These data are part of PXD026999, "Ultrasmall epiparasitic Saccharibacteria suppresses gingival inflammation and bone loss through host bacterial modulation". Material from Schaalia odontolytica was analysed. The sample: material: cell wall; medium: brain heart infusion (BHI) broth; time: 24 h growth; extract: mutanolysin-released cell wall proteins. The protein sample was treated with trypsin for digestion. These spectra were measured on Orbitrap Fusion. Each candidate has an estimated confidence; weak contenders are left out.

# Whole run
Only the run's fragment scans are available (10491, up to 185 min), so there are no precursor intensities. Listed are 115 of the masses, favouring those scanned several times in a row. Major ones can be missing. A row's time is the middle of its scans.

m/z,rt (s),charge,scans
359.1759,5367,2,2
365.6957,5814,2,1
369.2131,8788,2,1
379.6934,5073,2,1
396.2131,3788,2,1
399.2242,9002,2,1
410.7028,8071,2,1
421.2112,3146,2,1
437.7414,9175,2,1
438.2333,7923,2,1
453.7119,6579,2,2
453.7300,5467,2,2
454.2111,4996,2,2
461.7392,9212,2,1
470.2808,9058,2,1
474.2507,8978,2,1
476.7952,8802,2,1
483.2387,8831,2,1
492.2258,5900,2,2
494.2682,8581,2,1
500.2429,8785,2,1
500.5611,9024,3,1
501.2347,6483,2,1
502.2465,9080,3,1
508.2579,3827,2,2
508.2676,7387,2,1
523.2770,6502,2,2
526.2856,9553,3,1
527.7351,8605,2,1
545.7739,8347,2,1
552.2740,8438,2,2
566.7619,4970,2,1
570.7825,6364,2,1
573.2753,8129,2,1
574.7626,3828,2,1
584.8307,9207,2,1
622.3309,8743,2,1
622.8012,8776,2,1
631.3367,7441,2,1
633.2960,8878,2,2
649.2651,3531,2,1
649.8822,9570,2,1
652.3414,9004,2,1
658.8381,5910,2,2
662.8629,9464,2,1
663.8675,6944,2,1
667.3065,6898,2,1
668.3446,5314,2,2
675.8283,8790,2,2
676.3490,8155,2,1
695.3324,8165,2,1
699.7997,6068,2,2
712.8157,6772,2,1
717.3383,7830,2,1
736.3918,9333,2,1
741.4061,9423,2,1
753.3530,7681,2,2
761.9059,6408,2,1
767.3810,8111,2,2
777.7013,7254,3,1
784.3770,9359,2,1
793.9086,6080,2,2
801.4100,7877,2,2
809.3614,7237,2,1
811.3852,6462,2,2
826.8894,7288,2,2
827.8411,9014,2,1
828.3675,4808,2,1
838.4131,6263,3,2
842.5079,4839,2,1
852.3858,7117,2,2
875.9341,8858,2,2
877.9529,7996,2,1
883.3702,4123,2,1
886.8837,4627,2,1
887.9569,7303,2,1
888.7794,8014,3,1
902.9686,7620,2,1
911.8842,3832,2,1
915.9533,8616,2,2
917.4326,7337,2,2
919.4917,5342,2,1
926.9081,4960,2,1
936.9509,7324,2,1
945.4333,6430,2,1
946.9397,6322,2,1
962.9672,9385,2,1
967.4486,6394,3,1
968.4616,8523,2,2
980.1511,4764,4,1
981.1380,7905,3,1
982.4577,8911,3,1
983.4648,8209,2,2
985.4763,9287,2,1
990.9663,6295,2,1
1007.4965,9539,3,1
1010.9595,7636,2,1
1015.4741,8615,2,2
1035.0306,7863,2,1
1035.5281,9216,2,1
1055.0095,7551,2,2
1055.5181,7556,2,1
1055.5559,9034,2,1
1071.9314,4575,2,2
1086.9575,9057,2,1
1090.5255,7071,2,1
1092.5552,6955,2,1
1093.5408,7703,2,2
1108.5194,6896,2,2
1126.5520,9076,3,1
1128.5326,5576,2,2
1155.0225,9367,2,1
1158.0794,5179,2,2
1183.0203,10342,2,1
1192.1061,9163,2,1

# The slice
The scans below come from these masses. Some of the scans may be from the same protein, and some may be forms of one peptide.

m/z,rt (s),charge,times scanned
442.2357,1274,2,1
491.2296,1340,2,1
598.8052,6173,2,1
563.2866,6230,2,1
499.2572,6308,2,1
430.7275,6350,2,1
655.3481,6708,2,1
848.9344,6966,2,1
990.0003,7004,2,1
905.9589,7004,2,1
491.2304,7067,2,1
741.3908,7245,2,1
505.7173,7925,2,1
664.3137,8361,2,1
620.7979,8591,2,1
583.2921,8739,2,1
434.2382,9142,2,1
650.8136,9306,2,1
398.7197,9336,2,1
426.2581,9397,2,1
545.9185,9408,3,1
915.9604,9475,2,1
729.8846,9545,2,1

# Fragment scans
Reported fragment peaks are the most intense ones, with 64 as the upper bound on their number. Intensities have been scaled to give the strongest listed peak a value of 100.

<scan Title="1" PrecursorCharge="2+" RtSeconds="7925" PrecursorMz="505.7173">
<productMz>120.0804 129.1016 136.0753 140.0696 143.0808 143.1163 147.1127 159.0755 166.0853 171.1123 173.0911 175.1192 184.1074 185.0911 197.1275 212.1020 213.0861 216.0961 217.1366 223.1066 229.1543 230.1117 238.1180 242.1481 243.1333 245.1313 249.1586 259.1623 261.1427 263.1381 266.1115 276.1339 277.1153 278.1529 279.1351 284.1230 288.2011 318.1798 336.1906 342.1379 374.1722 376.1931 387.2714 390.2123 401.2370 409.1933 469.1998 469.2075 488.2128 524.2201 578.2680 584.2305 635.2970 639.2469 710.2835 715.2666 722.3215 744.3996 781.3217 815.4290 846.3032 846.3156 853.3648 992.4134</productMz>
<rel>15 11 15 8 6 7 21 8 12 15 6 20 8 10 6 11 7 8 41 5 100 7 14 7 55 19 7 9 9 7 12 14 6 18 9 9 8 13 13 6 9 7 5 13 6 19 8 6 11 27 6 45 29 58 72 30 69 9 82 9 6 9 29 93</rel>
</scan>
Peptide call: QTAADDMMK (confidence 0.99)
Interpreted peaks: y1+ 147.11 | y2+ 278.15 | y3+ 409.19 | y4+ 524.22 | y5+ 639.25 | y6+ 710.28 | y7+ 781.32 | b2+ 230.11 | y1-H2O+ 129.10 | b2-H2O+ 212.10 | b2-NH3+ 213.09 | b3-NH3+ 284.12 | b5-H2O+ 469.21 | b6-H2O+ 584.23 | b7-H2O+ 715.27 | b8-H2O+ 846.32

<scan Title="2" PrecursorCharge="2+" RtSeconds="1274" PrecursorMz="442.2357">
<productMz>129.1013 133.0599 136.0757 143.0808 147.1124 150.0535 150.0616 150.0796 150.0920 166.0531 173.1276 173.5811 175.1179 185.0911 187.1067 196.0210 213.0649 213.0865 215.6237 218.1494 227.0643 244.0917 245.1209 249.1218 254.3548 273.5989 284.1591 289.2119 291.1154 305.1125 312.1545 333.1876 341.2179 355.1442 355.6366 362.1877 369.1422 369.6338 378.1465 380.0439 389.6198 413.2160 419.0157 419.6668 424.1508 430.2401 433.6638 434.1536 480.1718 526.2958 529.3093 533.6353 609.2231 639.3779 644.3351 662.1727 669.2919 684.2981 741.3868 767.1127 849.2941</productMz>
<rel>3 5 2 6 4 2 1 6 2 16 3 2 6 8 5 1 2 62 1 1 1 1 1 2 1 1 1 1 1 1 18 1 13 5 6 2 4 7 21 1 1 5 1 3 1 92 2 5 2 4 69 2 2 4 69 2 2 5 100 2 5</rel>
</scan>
Peptide call: AAPDVPASR (confidence 0.99)
Interpreted peaks: y1+ 175.12 | y3+ 333.19 | y4+ 430.24 | y4++ 215.62 | y5+ 529.31 | y6+ 644.34 | y7+ 741.39 | b2+ 143.08 | y2-NH3+ 245.12 | y4-NH3+ 413.22 | int PD-CO 185.09 | int PD 213.09 | int PDV 312.15

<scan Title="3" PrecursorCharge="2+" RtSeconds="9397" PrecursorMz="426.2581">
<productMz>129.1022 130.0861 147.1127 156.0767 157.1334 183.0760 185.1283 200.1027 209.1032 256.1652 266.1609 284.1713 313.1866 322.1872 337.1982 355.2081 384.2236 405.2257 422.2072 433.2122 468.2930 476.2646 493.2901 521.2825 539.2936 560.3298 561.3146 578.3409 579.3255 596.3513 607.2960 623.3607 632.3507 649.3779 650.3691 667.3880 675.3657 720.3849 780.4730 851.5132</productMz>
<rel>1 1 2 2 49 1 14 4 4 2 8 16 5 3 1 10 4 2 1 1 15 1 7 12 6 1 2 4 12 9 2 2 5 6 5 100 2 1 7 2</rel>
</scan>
Peptide call: AIAQLAHK (confidence 0.99)
Interpreted peaks: y1+ 147.11 | y2+ 284.17 | y3+ 355.21 | y4+ 468.29 | y5+ 596.35 | y6+ 667.39 | y7+ 780.47 | b2+ 185.13 | b3+ 256.17 | b4+ 384.22 | y1-H2O+ 129.10 | y1-NH3+ 130.09 | y2-H2O+ 266.16 | y3-H2O+ 337.20 | y5-NH3+ 579.33 | a2+ 157.13 | parent+ 851.51 | int AQ 200.10 | int AH 209.10 | int IAQ 313.19 | int LAH 322.19

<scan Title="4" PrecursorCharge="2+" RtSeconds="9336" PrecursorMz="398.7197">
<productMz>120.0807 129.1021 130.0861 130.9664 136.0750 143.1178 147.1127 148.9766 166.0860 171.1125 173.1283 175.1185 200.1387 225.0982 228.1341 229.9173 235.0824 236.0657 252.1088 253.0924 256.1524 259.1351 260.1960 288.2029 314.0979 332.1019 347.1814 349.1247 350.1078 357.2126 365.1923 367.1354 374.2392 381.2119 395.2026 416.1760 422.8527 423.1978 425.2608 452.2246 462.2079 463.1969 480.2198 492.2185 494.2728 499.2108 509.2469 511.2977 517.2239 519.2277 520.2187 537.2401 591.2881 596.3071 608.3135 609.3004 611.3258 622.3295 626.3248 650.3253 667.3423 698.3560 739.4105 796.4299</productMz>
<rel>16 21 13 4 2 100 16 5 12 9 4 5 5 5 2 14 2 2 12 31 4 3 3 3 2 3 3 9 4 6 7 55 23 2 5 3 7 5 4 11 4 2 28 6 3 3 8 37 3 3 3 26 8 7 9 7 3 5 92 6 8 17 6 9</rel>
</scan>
Peptide call: GIDHNIK (confidence 0.99)
Interpreted peaks: y1+ 147.11 | y2+ 260.20 | y3+ 374.24 | y4+ 511.30 | y4++ 256.15 | y5+ 626.32 | y6+ 739.41 | b2+ 171.11 | b4+ 423.20 | b5+ 537.24 | b6+ 650.33 | y1-H2O+ 129.10 | y1-NH3+ 130.09 | y3-NH3+ 357.21 | y4-NH3+ 494.27 | y5-H2O+ 608.31 | y5-NH3+ 609.30 | b5-H2O+ 519.23 | b5-NH3+ 520.22 | a2+ 143.12 | a4+ 395.20 | a5+ 509.25 | a6+ 622.33 | parent+ 796.43 | int NI-CO 200.14 | int DH-CO 225.10 | int NI 228.13 | int HN 252.11 | int DH 253.09 | int HNI 365.19 | int DHN 367.14 | int IDHN 480.22

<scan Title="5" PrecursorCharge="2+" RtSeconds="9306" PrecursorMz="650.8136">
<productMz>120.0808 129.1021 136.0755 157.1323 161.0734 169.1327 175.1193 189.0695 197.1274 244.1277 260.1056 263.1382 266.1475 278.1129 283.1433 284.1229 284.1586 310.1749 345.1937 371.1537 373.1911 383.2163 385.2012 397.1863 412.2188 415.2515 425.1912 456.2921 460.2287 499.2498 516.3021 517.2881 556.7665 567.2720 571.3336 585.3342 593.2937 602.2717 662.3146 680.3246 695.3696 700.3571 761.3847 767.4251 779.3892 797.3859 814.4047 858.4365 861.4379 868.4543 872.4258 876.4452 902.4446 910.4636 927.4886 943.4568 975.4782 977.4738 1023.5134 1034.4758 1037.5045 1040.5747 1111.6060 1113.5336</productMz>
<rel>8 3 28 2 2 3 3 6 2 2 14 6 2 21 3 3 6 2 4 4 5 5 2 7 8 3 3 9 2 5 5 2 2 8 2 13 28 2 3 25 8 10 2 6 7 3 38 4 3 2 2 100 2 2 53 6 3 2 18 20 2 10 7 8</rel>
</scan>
Peptide call: GGYFPVSPADKY (confidence 0.99)
Interpreted peaks: y2+ 310.17 | y5+ 593.29 | y6+ 680.32 | y7+ 779.39 | y8+ 876.45 | y9+ 1023.51 | b3+ 278.11 | y6-H2O+ 662.31 | y7-H2O+ 761.38 | y8-H2O+ 858.44 | b3-H2O+ 260.11 | int PV-CO 169.13 | int PV 197.13 | int DK 244.13 | int PVS-H2O 266.15 | int PAD 284.12 | int PVS 284.16 | int SPAD 371.15 | int PADK 412.22 | Imm-F 120.08 | Imm-Y 136.08

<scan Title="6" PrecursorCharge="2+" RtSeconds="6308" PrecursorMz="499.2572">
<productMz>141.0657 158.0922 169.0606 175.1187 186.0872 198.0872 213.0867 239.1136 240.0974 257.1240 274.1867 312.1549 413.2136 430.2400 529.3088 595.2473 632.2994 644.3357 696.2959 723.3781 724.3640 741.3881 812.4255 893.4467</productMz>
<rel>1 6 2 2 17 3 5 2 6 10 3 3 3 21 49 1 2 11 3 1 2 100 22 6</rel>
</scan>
Against scan 2, this peptide measures about 114.04 Da heavier. Shared peaks include that scan's y1+, y4+, y5+, y6+ and y7+. Moved by the same mass: scan 2's b2+ to 257.12 (b3+ here).
Peptide call: NAAPDVPASR (confidence 0.99)
Interpreted peaks: y1+ 175.12 | y4+ 430.24 | y5+ 529.31 | y6+ 644.34 | y7+ 741.39 | y8+ 812.43 | b2+ 186.09 | b3+ 257.12 | y4-NH3+ 413.21 | y7-H2O+ 723.38 | y7-NH3+ 724.36 | b2-NH3+ 169.06 | b3-H2O+ 239.11 | b3-NH3+ 240.10 | a2+ 158.09 | int PD 213.09 | int PDV 312.15

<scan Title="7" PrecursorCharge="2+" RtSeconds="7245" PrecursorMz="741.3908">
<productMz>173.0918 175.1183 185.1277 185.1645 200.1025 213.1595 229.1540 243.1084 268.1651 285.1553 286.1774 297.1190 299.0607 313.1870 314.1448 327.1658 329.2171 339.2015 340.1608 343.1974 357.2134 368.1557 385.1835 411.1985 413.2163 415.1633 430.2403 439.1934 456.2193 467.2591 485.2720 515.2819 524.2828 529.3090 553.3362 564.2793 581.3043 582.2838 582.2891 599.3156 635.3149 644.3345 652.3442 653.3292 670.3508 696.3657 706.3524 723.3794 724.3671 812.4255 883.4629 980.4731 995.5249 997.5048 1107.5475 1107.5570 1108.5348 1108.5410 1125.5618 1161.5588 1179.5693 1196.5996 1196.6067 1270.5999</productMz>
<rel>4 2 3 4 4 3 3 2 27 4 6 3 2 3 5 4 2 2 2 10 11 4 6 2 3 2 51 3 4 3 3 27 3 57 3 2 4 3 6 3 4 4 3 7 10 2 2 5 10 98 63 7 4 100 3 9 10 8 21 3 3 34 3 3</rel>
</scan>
Compared with scan 6, this peptide measures about 484.27 Da heavier. Recurring here: scan 6's y1+, y4+, y5+, y6+ and y8+. Shifted by that mass: scan 6's b2+ to 670.35 (b7+ here).
Peptide call: ATIAQNAAPDVPASR (confidence 0.99)
Interpreted peaks: y1+ 175.12 | y4+ 430.24 | y5+ 529.31 | y6+ 644.33 | y8+ 812.43 | y9+ 883.46 | y10+ 997.50 | y11+ 1125.56 | y12+ 1196.60 | b2+ 173.09 | b3+ 286.18 | b4+ 357.21 | b5+ 485.27 | b6+ 599.32 | b7+ 670.35 | y4-NH3+ 413.22 | y10-NH3+ 980.47 | y11-H2O+ 1107.56 | y11-NH3+ 1108.54 | y12-NH3+ 1179.57 | b3-H2O+ 268.17 | b4-H2O+ 339.20 | b5-H2O+ 467.26 | b6-H2O+ 581.30 | b6-NH3+ 582.29 | b7-H2O+ 652.34 | b7-NH3+ 653.33 | b8-H2O+ 723.38 | b8-NH3+ 724.37 | a4+ 329.22 | int IA 185.13 | int AQ 200.10 | int QN 243.11 | int IAQ 313.19 | int AQN 314.14 | int AQNA 385.18

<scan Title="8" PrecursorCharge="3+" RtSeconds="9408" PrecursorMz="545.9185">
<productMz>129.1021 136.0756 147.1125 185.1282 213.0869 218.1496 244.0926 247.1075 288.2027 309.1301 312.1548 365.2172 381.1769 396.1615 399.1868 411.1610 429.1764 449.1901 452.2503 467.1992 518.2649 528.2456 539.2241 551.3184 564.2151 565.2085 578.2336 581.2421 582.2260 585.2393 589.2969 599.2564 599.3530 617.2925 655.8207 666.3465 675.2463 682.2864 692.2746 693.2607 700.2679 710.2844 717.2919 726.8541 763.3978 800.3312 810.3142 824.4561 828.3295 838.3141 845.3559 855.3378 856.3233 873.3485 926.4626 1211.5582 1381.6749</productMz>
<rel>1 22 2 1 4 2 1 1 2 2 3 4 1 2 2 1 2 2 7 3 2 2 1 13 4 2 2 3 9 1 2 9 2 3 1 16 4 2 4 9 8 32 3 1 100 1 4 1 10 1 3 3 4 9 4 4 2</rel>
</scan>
Peptide call: GNHSADQYPDVSFAK (confidence 0.99)
Interpreted peaks: y1+ 147.11 | y2+ 218.15 | y3+ 365.22 | y4+ 452.25 | y5+ 551.32 | y6+ 666.35 | y7+ 763.40 | y8+ 926.46 | b3+ 309.13 | b4+ 396.16 | b5+ 467.20 | b6+ 582.23 | b7+ 710.28 | b8+ 873.35 | y1-H2O+ 129.10 | b5-H2O+ 449.19 | b6-H2O+ 564.22 | b7-H2O+ 692.27 | b7-NH3+ 693.26 | b8-H2O+ 855.34 | b8-NH3+ 856.32 | a7+ 682.29 | a8+ 845.36 | int PD 213.09 | int DQ 244.09 | int PDV 312.15 | int PDVS 399.19 | int HSAD 411.16 | int PDVSFA 617.29 | Imm-Y 136.08

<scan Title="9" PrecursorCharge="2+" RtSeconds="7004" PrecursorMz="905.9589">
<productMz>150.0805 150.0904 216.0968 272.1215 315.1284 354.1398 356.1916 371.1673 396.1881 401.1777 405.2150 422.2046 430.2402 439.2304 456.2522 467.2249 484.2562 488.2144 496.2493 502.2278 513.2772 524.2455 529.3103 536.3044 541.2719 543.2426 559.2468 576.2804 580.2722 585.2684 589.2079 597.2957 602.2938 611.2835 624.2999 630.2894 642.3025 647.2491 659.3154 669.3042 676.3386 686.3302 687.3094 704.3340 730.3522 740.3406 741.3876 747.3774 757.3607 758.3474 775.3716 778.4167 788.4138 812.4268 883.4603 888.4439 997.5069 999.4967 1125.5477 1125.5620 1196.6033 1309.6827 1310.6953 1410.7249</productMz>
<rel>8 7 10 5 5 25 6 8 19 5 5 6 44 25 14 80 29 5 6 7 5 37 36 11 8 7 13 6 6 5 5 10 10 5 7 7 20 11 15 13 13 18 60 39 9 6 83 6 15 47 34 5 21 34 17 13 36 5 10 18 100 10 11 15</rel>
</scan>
Relative to scan 7, this peptide measures about 329.14 Da heavier. Recurring here: scan 7's y4+, y5+, y8+, y9+, y10+, y11+ and y12+. Shifted by that mass: scan 7's b2+ to 502.23 (b5+ here), b7+ to 999.50 (b10+ here).
Peptide call: NTNATIAQNAAPDVPASR (confidence 0.99)
Interpreted peaks: y4+ 430.24 | y5+ 529.31 | y7+ 741.39 | y8+ 812.43 | y9+ 883.46 | y10+ 997.51 | y11+ 1125.56 | y12+ 1196.60 | y13+ 1309.68 | y14+ 1410.72 | b2+ 216.10 | b4+ 401.18 | b5+ 502.23 | b10+ 999.50 | b6-H2O+ 597.30 | y13+ isotope 1310.70

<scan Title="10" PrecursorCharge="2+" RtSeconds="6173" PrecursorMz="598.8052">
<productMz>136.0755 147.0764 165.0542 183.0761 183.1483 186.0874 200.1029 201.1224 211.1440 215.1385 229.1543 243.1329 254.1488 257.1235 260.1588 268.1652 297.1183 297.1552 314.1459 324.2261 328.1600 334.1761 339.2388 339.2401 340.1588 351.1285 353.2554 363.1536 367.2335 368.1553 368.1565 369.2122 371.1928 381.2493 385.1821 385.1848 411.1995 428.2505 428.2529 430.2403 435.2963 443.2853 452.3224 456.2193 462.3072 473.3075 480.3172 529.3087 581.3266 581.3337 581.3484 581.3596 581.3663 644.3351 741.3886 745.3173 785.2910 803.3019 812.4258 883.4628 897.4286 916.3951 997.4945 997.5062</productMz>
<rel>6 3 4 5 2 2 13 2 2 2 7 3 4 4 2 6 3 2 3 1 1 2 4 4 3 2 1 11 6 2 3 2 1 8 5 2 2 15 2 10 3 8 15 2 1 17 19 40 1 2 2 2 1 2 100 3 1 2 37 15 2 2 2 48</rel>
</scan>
Compared with scan 6, this peptide measures about 199.10 Da heavier. The peaks in common include that scan's y4+, y5+, y6+, y7+ and y8+. Shifted by that mass: scan 6's b2+ to 385.18 (b4+ here), b3+ to 456.22 (b5+ here).
Peptide call: AQNAAPDVPASR (confidence 0.99)
Interpreted peaks: y4+ 430.24 | y5+ 529.31 | y6+ 644.34 | y7+ 741.39 | y8+ 812.43 | y9+ 883.46 | y10+ 997.51 | b2+ 200.10 | b3+ 314.15 | b4+ 385.18 | b5+ 456.22 | b2-NH3+ 183.08 | b3-NH3+ 297.12 | b4-NH3+ 368.16 | int NA 186.09 | int NAA 257.12 | int VPA 268.17

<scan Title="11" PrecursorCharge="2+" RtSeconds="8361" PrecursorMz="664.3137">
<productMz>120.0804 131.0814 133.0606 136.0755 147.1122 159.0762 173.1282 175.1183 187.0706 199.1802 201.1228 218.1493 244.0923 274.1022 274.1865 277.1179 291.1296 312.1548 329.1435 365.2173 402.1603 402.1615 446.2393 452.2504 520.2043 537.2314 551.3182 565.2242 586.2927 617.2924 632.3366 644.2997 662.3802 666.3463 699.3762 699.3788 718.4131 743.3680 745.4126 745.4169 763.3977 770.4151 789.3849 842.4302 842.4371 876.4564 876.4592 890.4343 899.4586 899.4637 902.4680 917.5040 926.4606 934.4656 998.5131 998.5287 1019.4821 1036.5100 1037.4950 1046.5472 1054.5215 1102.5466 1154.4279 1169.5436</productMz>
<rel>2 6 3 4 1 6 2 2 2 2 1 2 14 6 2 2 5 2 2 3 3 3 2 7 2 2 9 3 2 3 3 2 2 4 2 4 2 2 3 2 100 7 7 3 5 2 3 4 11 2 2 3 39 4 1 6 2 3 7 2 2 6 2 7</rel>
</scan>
Compared with scan 8, this peptide measures about 308.12 Da lighter. The peaks in common include scan 8's y1+, y2+, y3+, y4+, y5+, y6+, y7+ and y8+. Shifted by that mass: scan 8's b5+ to 159.08 (b2+ here), b6+ to 274.10 (b3+ here), b7+ to 402.16 (b4+ here), b8+ to 565.22 (b5+ here).
Peptide call: SADQYPDVSFAK (confidence 0.99)
Interpreted peaks: y1+ 147.11 | y2+ 218.15 | y3+ 365.22 | y4+ 452.25 | y5+ 551.32 | y6+ 666.35 | y7+ 763.40 | y8+ 926.46 | y9+ 1054.52 | y10+ 1169.54 | b2+ 159.08 | b3+ 274.10 | b4+ 402.16 | b5+ 565.22 | y2-NH3+ 201.12 | y9-H2O+ 1036.51 | y9-NH3+ 1037.50 | a2+ 131.08 | a5+ 537.23 | int AD 187.07 | int DQ 244.09 | int PDV 312.15 | int PDVSFA 617.29 | Imm-F 120.08 | Imm-Y 136.08

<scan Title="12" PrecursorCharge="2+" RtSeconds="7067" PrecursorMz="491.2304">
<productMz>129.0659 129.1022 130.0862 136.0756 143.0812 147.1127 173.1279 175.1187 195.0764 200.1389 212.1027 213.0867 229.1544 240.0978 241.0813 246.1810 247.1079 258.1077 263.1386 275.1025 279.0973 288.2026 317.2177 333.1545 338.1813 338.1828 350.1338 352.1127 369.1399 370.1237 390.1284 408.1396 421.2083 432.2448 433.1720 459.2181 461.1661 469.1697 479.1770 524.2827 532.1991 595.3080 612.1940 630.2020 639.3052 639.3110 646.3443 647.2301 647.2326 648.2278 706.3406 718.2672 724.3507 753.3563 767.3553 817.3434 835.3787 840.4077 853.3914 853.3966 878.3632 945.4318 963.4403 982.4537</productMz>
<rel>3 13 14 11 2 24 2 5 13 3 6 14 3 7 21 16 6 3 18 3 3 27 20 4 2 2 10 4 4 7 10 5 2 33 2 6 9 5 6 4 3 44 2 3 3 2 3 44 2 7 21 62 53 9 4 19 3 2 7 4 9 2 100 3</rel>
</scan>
Peptide call: QEEYDAVK (confidence 0.99)
Interpreted peaks: y1+ 147.11 | y2+ 246.18 | y3+ 317.22 | y4+ 432.24 | y5+ 595.31 | y6+ 724.35 | y7+ 853.39 | b2+ 258.11 | y1-H2O+ 129.10 | y1-NH3+ 130.09 | y2-NH3+ 229.15 | y6-H2O+ 706.34 | y7-H2O+ 835.38 | b2-H2O+ 240.10 | b2-NH3+ 241.08 | b3-H2O+ 369.14 | b3-NH3+ 370.12 | b4-H2O+ 532.20 | b5-H2O+ 647.23 | b6-H2O+ 718.27 | int YD 279.10 | int YDA 350.13 | int EYD-H2O 390.13 | int EYD 408.14 | int EYDA 479.18 | Imm-Y 136.08 | b5-H2O+ isotope 648.23

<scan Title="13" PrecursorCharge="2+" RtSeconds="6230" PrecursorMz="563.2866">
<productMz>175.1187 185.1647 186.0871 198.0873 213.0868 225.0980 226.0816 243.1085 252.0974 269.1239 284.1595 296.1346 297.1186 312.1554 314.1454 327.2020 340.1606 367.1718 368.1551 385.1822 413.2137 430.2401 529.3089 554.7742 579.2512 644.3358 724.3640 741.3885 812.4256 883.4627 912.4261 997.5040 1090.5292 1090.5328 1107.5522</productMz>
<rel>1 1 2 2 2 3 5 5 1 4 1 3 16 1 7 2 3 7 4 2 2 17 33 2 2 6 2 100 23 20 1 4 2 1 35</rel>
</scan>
Against scan 10, this peptide measures about 71.04 Da lighter. Shared peaks include scan 10's y4+, y5+, y6+, y7+, y8+, y9+ and y10+. Shifted by that mass: scan 10's b3+ to 243.11 (b2+ here), b4+ to 314.15 (b3+ here), b5+ to 385.18 (b4+ here).
Peptide call: QNAAPDVPASR (confidence 0.99)
Interpreted peaks: y1+ 175.12 | y4+ 430.24 | y5+ 529.31 | y6+ 644.34 | y7+ 741.39 | y8+ 812.43 | y9+ 883.46 | y10+ 997.50 | b2+ 243.11 | b3+ 314.15 | b4+ 385.18 | y4-NH3+ 413.21 | y7-NH3+ 724.36 | b2-H2O+ 225.10 | b2-NH3+ 226.08 | b3-H2O+ 296.13 | b3-NH3+ 297.12 | b4-H2O+ 367.17 | b4-NH3+ 368.16 | b6-H2O+ 579.25 | parent-NH3++ 554.77 | int NA 186.09 | int PD 213.09 | int PDV 312.16

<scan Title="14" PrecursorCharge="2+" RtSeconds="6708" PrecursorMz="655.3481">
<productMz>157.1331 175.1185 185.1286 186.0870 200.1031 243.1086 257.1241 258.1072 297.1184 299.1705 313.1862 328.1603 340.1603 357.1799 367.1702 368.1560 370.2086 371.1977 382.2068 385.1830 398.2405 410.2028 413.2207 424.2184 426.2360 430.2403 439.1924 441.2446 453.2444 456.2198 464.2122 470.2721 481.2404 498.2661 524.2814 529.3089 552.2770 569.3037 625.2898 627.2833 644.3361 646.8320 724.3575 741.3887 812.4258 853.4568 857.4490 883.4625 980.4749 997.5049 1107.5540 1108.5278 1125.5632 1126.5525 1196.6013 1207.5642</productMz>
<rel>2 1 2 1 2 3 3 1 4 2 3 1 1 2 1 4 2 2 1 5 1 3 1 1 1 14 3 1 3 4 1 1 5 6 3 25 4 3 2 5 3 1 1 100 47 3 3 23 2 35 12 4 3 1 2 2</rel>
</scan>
Compared with scan 10, the neutral mass is about 113.09 Da heavier. Recurring here: scan 10's y4+, y5+, y6+, y7+, y8+, y9+ and y10+. Moved by the same mass: scan 10's b2+ to 313.19 (b3+ here), b4+ to 498.27 (b5+ here), b5+ to 569.30 (b6+ here).
Peptide call: IAQNAAPDVPASR (confidence 0.99)
Interpreted peaks: y1+ 175.12 | y4+ 430.24 | y5+ 529.31 | y6+ 644.34 | y7+ 741.39 | y7++ 371.20 | y8+ 812.43 | y9+ 883.46 | y10+ 997.50 | y11+ 1125.56 | y12+ 1196.60 | b2+ 185.13 | b3+ 313.19 | b5+ 498.27 | b6+ 569.30 | y7-NH3+ 724.36 | y10-NH3+ 980.47 | y11-H2O+ 1107.55 | y11-NH3+ 1108.53 | b4-NH3+ 410.20 | b5-NH3+ 481.24 | b6-NH3+ 552.28 | a2+ 157.13 | a5+ 470.27 | parent-NH3++ 646.83 | int NA 186.09 | int AQ 200.10 | int QN 243.11 | int NAA 257.12 | int AQNA 385.18

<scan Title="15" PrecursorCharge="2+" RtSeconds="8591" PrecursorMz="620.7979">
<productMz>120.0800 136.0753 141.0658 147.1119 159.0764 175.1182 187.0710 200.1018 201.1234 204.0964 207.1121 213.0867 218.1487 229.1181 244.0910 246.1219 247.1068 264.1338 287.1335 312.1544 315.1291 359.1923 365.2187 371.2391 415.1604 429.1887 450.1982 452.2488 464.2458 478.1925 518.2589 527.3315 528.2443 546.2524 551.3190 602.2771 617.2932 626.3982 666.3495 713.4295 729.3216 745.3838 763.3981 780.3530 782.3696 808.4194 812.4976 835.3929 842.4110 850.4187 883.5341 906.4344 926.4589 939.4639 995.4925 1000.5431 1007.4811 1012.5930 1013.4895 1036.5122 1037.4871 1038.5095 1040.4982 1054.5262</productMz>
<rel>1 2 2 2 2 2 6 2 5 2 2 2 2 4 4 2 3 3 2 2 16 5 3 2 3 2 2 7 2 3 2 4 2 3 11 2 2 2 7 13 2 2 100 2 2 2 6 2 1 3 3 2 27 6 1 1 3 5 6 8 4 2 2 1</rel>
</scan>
Compared with scan 11, this peptide measures about 87.03 Da lighter. The peaks in common include that scan's y2+, y3+, y4+, y5+, y6+, y7+, y8+ and y9+. Shifted by that mass: scan 11's b3+ to 187.07 (b2+ here), b4+ to 315.13 (b3+ here), b5+ to 478.19 (b4+ here).
Peptide call: ADQYPDVSFAK (confidence 0.99)
Interpreted peaks: y1+ 147.11 | y2+ 218.15 | y3+ 365.22 | y4+ 452.25 | y5+ 551.32 | y6+ 666.35 | y7+ 763.40 | y8+ 926.46 | y9+ 1054.53 | b2+ 187.07 | b3+ 315.13 | b4+ 478.19 | y2-NH3+ 201.12 | y7-H2O+ 745.38 | y9-H2O+ 1036.51 | y9-NH3+ 1037.49 | a2+ 159.08 | a3+ 287.13 | a4+ 450.20 | int PD 213.09 | int DQ 244.09 | int PDV 312.15 | int PDVSF 546.25 | int PDVSFA 617.29 | Imm-F 120.08 | Imm-Y 136.08

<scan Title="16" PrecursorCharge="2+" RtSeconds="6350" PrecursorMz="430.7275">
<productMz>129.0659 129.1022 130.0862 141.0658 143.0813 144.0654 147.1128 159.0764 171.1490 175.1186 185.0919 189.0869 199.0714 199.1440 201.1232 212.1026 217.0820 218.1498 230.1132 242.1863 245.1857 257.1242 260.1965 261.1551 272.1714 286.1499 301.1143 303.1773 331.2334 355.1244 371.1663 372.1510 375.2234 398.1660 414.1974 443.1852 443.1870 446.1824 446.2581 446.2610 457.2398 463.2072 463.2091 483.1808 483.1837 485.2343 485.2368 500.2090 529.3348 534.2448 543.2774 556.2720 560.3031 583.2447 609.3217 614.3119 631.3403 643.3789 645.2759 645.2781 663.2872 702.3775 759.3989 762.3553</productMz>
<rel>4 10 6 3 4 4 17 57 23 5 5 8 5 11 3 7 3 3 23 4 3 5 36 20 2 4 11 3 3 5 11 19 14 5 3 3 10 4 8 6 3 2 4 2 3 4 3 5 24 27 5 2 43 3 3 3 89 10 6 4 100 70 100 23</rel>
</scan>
Peptide call: TGAANADIK (confidence 0.99)
Interpreted peaks: y1+ 147.11 | y2+ 260.20 | y3+ 375.22 | y4+ 446.26 | y5+ 560.30 | y6+ 631.34 | y7+ 702.38 | y8+ 759.40 | b2+ 159.08 | b3+ 230.11 | y1-H2O+ 129.10 | y1-NH3+ 130.09 | y2-H2O+ 242.19 | y5-NH3+ 543.28 | y6-NH3+ 614.31 | b2-H2O+ 141.07 | b3-H2O+ 212.10 | b5-NH3+ 398.17 | b7-H2O+ 583.24 | int GA 129.07 | int AA 143.08 | int AAN 257.12 | int NAD 301.11 | int ANAD 372.15 | int NADI 414.20

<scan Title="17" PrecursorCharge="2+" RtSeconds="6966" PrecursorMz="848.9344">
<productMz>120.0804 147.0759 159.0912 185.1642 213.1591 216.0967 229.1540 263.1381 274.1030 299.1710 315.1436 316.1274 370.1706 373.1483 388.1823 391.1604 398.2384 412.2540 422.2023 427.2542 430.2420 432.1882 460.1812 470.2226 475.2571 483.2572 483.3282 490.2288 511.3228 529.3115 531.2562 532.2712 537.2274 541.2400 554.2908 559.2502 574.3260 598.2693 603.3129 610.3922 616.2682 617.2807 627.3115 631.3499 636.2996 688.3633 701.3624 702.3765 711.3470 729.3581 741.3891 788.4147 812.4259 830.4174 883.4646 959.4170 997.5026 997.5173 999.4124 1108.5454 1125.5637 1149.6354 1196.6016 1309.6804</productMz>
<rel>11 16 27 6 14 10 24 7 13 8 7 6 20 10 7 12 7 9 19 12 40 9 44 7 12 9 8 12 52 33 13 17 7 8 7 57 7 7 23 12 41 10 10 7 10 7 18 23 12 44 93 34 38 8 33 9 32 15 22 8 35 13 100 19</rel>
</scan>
Against scan 9, the neutral mass is about 114.05 Da lighter. The peaks in common include that scan's y5+, y7+, y8+, y9+, y10+, y11+, y12+ and y13+. Shifted by that mass: that scan's b5+ to 388.18 (b4+ here).
Peptide call: TNATIAQNAAPDVPASR (confidence 0.99)
Interpreted peaks: y4+ 430.24 | y5+ 529.31 | y7+ 741.39 | y8+ 812.43 | y9+ 883.46 | y10+ 997.50 | y11+ 1125.56 | y12+ 1196.60 | y13+ 1309.68 | b2+ 216.10 | b4+ 388.18 | y6-NH3+ 627.31 | y11-NH3+ 1108.55 | b4-H2O+ 370.17 | b5-H2O+ 483.26 | b6-H2O+ 554.29

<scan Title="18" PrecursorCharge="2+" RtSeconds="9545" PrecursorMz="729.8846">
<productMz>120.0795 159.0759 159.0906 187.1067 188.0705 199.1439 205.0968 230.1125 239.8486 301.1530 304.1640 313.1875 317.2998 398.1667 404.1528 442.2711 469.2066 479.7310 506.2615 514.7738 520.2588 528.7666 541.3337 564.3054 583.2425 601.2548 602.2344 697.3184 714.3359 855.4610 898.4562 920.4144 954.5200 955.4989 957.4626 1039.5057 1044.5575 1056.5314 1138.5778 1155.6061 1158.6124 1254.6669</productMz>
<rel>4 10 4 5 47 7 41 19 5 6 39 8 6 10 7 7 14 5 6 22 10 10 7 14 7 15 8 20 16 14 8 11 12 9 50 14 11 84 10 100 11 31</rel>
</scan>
Relative to scan 16, this peptide measures about 598.31 Da heavier. The peaks in common include scan 16's b2+ and b3+. Moved by the same mass: that scan's y4+ to 1044.56 (y9+ here), y5+ to 1158.61 (y10+ here).
Peptide call: TGAANADIKDVVVW (confidence 0.99)
Interpreted peaks: y1+ 205.10 | y2+ 304.16 | y9+ 1044.56 | y10+ 1158.61 | b2+ 159.08 | b3+ 230.11 | b4+ 301.15 | b7+ 601.25 | b8+ 714.34 | b10+ 957.46 | b11+ 1056.53 | b11++ 528.77 | b12+ 1155.61 | b13+ 1254.67 | b5-NH3+ 398.17 | b6-NH3+ 469.21 | b7-H2O+ 583.24 | b8-NH3+ 697.32 | b11-NH3+ 1039.51 | b11-NH3++ 520.26 | b12-NH3+ 1138.58 | int VV 199.14 | Imm-W 159.09

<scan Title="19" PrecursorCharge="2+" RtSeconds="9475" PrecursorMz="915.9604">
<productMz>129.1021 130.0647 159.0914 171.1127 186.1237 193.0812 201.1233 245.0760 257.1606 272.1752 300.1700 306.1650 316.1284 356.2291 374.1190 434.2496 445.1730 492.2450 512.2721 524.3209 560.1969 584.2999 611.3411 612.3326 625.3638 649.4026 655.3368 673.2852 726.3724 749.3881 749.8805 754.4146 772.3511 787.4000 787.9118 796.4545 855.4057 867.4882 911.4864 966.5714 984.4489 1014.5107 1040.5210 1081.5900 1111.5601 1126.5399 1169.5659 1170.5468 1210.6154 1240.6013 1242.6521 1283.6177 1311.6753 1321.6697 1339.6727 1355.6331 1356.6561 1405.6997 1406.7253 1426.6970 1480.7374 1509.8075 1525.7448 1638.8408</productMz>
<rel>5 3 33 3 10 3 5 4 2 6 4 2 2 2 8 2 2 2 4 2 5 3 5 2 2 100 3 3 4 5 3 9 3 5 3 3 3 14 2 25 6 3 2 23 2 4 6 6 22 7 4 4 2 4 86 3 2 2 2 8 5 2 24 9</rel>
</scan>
Peptide call: VAGKPATELVDEEWLSS (confidence 0.99)
Interpreted peaks: y2+ 193.08 | y3+ 306.17 | y4+ 492.25 | b2+ 171.11 | b4+ 356.23 | b6+ 524.32 | b7+ 625.36 | b8+ 754.41 | b9+ 867.49 | b9++ 434.25 | b10+ 966.57 | b11+ 1081.59 | b12+ 1210.62 | b13+ 1339.67 | b14+ 1525.74 | b15+ 1638.84 | b13-H2O+ 1321.67 | a13+ 1311.68 | int GK 186.12 | int LS 201.12 | int DE 245.08 | int AGK 257.16 | int WL-CO 272.18 | int WL 300.17 | int EW 316.13 | int DEE 374.12 | int EEW 445.17 | int PATEL 512.27 | int DEEW 560.20 | int PATELV 611.34 | Imm-W 159.09

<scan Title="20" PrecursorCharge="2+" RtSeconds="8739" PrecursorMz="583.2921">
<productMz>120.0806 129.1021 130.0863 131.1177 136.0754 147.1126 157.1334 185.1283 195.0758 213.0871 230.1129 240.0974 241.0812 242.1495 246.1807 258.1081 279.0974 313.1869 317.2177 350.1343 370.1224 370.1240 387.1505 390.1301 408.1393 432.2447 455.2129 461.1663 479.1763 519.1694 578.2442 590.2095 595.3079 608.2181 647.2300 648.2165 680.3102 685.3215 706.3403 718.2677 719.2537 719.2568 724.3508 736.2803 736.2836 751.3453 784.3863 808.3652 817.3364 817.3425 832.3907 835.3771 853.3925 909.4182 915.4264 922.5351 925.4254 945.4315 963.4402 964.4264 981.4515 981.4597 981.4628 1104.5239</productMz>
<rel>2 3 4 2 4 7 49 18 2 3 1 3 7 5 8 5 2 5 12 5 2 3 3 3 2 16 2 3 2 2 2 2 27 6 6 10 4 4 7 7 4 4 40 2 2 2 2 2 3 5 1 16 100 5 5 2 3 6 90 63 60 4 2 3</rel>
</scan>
Relative to scan 12, this peptide measures about 184.12 Da heavier. Shared peaks include scan 12's y1+, y2+, y3+, y4+, y5+, y6+ and y7+.
Peptide call: ALQEEYDAVK (confidence 0.99)
Interpreted peaks: y1+ 147.11 | y2+ 246.18 | y3+ 317.22 | y4+ 432.24 | y5+ 595.31 | y6+ 724.35 | y7+ 853.39 | y8+ 981.45 | b2+ 185.13 | b3+ 313.19 | y1-H2O+ 129.10 | y1-NH3+ 130.09 | y6-H2O+ 706.34 | y7-H2O+ 835.38 | y8-H2O+ 963.44 | y8-NH3+ 964.43 | a2+ 157.13 | int QE-CO 230.11 | int QE-H2O 240.10 | int LQ 242.15 | int QE 258.11 | int YD 279.10 | int YDA 350.13 | int QEE 387.15 | int EYD-H2O 390.13 | int EYD 408.14 | int EYDA 479.18 | Imm-Y 136.08

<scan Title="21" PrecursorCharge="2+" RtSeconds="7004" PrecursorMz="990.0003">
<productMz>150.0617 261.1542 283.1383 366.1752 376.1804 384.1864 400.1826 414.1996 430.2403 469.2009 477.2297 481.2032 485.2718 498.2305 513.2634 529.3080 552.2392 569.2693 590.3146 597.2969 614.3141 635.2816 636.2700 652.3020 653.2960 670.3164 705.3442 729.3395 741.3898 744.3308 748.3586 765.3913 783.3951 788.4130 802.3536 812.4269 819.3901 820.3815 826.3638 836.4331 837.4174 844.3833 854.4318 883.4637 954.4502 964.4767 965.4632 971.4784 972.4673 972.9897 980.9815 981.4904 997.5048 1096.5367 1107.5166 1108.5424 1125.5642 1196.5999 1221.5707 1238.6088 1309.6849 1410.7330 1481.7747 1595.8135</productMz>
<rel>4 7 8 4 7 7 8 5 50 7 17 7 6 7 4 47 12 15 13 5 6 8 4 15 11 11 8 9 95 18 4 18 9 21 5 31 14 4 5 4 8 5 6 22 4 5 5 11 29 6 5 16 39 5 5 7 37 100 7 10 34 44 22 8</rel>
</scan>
Relative to scan 9, the neutral mass is about 168.08 Da heavier. The peaks in common include scan 9's y7+, y8+, y9+, y10+, y11+, y12+, y13+ and y14+. Moved by the same mass: scan 9's b2+ to 384.19 (b4+ here), b4+ to 569.27 (b6+ here), b5+ to 670.32 (b7+ here).
Peptide call: PANTNATIAQNAAPDVPASR (confidence 0.99)
Interpreted peaks: y4+ 430.24 | y5+ 529.31 | y7+ 741.39 | y8+ 812.43 | y9+ 883.46 | y10+ 997.50 | y11+ 1125.56 | y12+ 1196.60 | y13+ 1309.68 | y14+ 1410.73 | y15+ 1481.77 | y16+ 1595.81 | b3+ 283.14 | b4+ 384.19 | b5+ 498.23 | b6+ 569.27 | b7+ 670.32 | b8+ 783.40 | b9+ 854.43 | b11+ 1096.54 | b13+ 1238.61 | y11-NH3+ 1108.54 | b4-H2O+ 366.18 | b5-NH3+ 481.20 | b6-NH3+ 552.24 | b7-H2O+ 652.30 | b7-NH3+ 653.30 | b8-H2O+ 765.39 | b9-H2O+ 836.43 | b9-NH3+ 837.42 | b10-H2O+ 964.48 | b10-NH3+ 965.46 | parent-NH3++ 981.49

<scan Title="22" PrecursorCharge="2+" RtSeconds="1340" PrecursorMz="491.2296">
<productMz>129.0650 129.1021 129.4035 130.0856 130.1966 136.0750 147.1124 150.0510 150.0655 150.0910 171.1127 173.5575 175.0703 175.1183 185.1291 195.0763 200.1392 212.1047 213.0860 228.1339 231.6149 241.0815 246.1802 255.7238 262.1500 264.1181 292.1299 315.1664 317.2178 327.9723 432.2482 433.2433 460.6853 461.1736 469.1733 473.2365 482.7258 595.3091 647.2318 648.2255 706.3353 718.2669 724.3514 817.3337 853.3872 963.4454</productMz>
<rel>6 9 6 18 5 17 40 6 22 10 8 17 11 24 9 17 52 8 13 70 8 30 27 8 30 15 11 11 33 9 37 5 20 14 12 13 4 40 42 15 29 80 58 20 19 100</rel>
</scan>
Same precursor as scan 12, but 95 min earlier. Shared peaks include that scan's y1+, y2+, y3+, y4+, y5+, y6+ and y7+.
Peptide call: QEEYDAVK (confidence 0.99)
Interpreted peaks: y1+ 147.11 | y2+ 246.18 | y3+ 317.22 | y4+ 432.25 | y5+ 595.31 | y6+ 724.35 | y7+ 853.39 | y1-H2O+ 129.10 | y1-NH3+ 130.09 | y6-H2O+ 706.34 | b2-NH3+ 241.08 | b5-H2O+ 647.23 | b6-H2O+ 718.27 | b7-H2O+ 817.33 | int AV 171.11 | Imm-Y 136.08

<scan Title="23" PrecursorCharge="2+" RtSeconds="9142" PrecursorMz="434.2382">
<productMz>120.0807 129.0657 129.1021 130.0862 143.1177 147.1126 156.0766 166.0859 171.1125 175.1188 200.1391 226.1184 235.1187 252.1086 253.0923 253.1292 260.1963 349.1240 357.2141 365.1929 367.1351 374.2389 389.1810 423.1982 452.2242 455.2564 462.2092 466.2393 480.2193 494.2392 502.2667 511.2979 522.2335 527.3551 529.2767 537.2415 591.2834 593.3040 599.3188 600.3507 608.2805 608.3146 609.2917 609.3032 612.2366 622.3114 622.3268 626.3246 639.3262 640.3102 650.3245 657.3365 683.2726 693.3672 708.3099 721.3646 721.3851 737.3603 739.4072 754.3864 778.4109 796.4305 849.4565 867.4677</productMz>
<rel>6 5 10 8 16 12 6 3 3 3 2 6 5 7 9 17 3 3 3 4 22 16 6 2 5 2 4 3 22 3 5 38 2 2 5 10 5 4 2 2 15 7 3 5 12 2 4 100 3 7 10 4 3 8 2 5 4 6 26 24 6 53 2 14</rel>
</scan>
Compared with scan 4, the neutral mass is about 71.04 Da heavier. Shared peaks include that scan's y1+, y2+, y3+, y4+, y5+ and y6+. Shifted by that mass: scan 4's b4+ to 494.24 (b5+ here), b5+ to 608.28 (b6+ here), b6+ to 721.36 (b7+ here).
Peptide call: AGIDHNIK (confidence 0.99)
Interpreted peaks: y1+ 147.11 | y2+ 260.20 | y3+ 374.24 | y4+ 511.30 | y5+ 626.32 | y6+ 739.41 | y7+ 796.43 | b2+ 129.07 | b5+ 494.24 | b6+ 608.28 | b7+ 721.36 | y1-H2O+ 129.10 | y1-NH3+ 130.09 | y3-NH3+ 357.21 | y5-H2O+ 608.31 | y5-NH3+ 609.30 | a5+ 466.24 | a7+ 693.37 | parent+ 867.47 | int GI-CO 143.12 | int GI 171.11 | int HN 252.11 | int DH 253.09 | int HNI 365.19 | int DHN 367.14 | int GIDH 423.20 | int IDHN 480.22

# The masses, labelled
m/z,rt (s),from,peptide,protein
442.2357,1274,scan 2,AAPDVPASR,mdh
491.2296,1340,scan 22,QEEYDAVK,mdh
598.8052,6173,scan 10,AQNAAPDVPASR,mdh
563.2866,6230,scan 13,QNAAPDVPASR,mdh
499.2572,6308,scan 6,NAAPDVPASR,mdh
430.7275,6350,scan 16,TGAANADIK,mdh
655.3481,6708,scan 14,IAQNAAPDVPASR,mdh
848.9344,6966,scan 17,TNATIAQNAAPDVPASR,mdh
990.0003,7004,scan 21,PANTNATIAQNAAPDVPASR,mdh
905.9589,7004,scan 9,NTNATIAQNAAPDVPASR,mdh
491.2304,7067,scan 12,QEEYDAVK,mdh
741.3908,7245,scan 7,ATIAQNAAPDVPASR,mdh
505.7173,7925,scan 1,QTAADDMMK,glnA
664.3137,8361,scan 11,SADQYPDVSFAK,mdh
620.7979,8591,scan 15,ADQYPDVSFAK,mdh
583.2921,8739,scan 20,ALQEEYDAVK,mdh
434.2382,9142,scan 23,AGIDHNIK,mdh
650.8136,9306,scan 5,GGYFPVSPADKY,glnA
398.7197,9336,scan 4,GIDHNIK,mdh
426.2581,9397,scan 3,AIAQLAHK,mdh
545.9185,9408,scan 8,GNHSADQYPDVSFAK,mdh
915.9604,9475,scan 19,VAGKPATELVDEEWLSS,mdh
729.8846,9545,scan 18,TGAANADIKDVVVW,mdh

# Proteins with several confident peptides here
- Scans 1 and 5: 2 peptides of Glutamine synthetase (glnA, A0A857A924). These scans cover residues 180-191 and 232-240 of its 474 residues.
- Scans 2, 3, 4, 6, 7, 8, 9, 10, 11, 12, 13, 14, 15, 16, 17, 18, 19, 20, 21, 22 and 23: 20 peptides of Malate dehydrogenase (mdh, A0A0V8RY54). These scans cover residues 132-151, 163-216 and 306-323 of its 329 residues.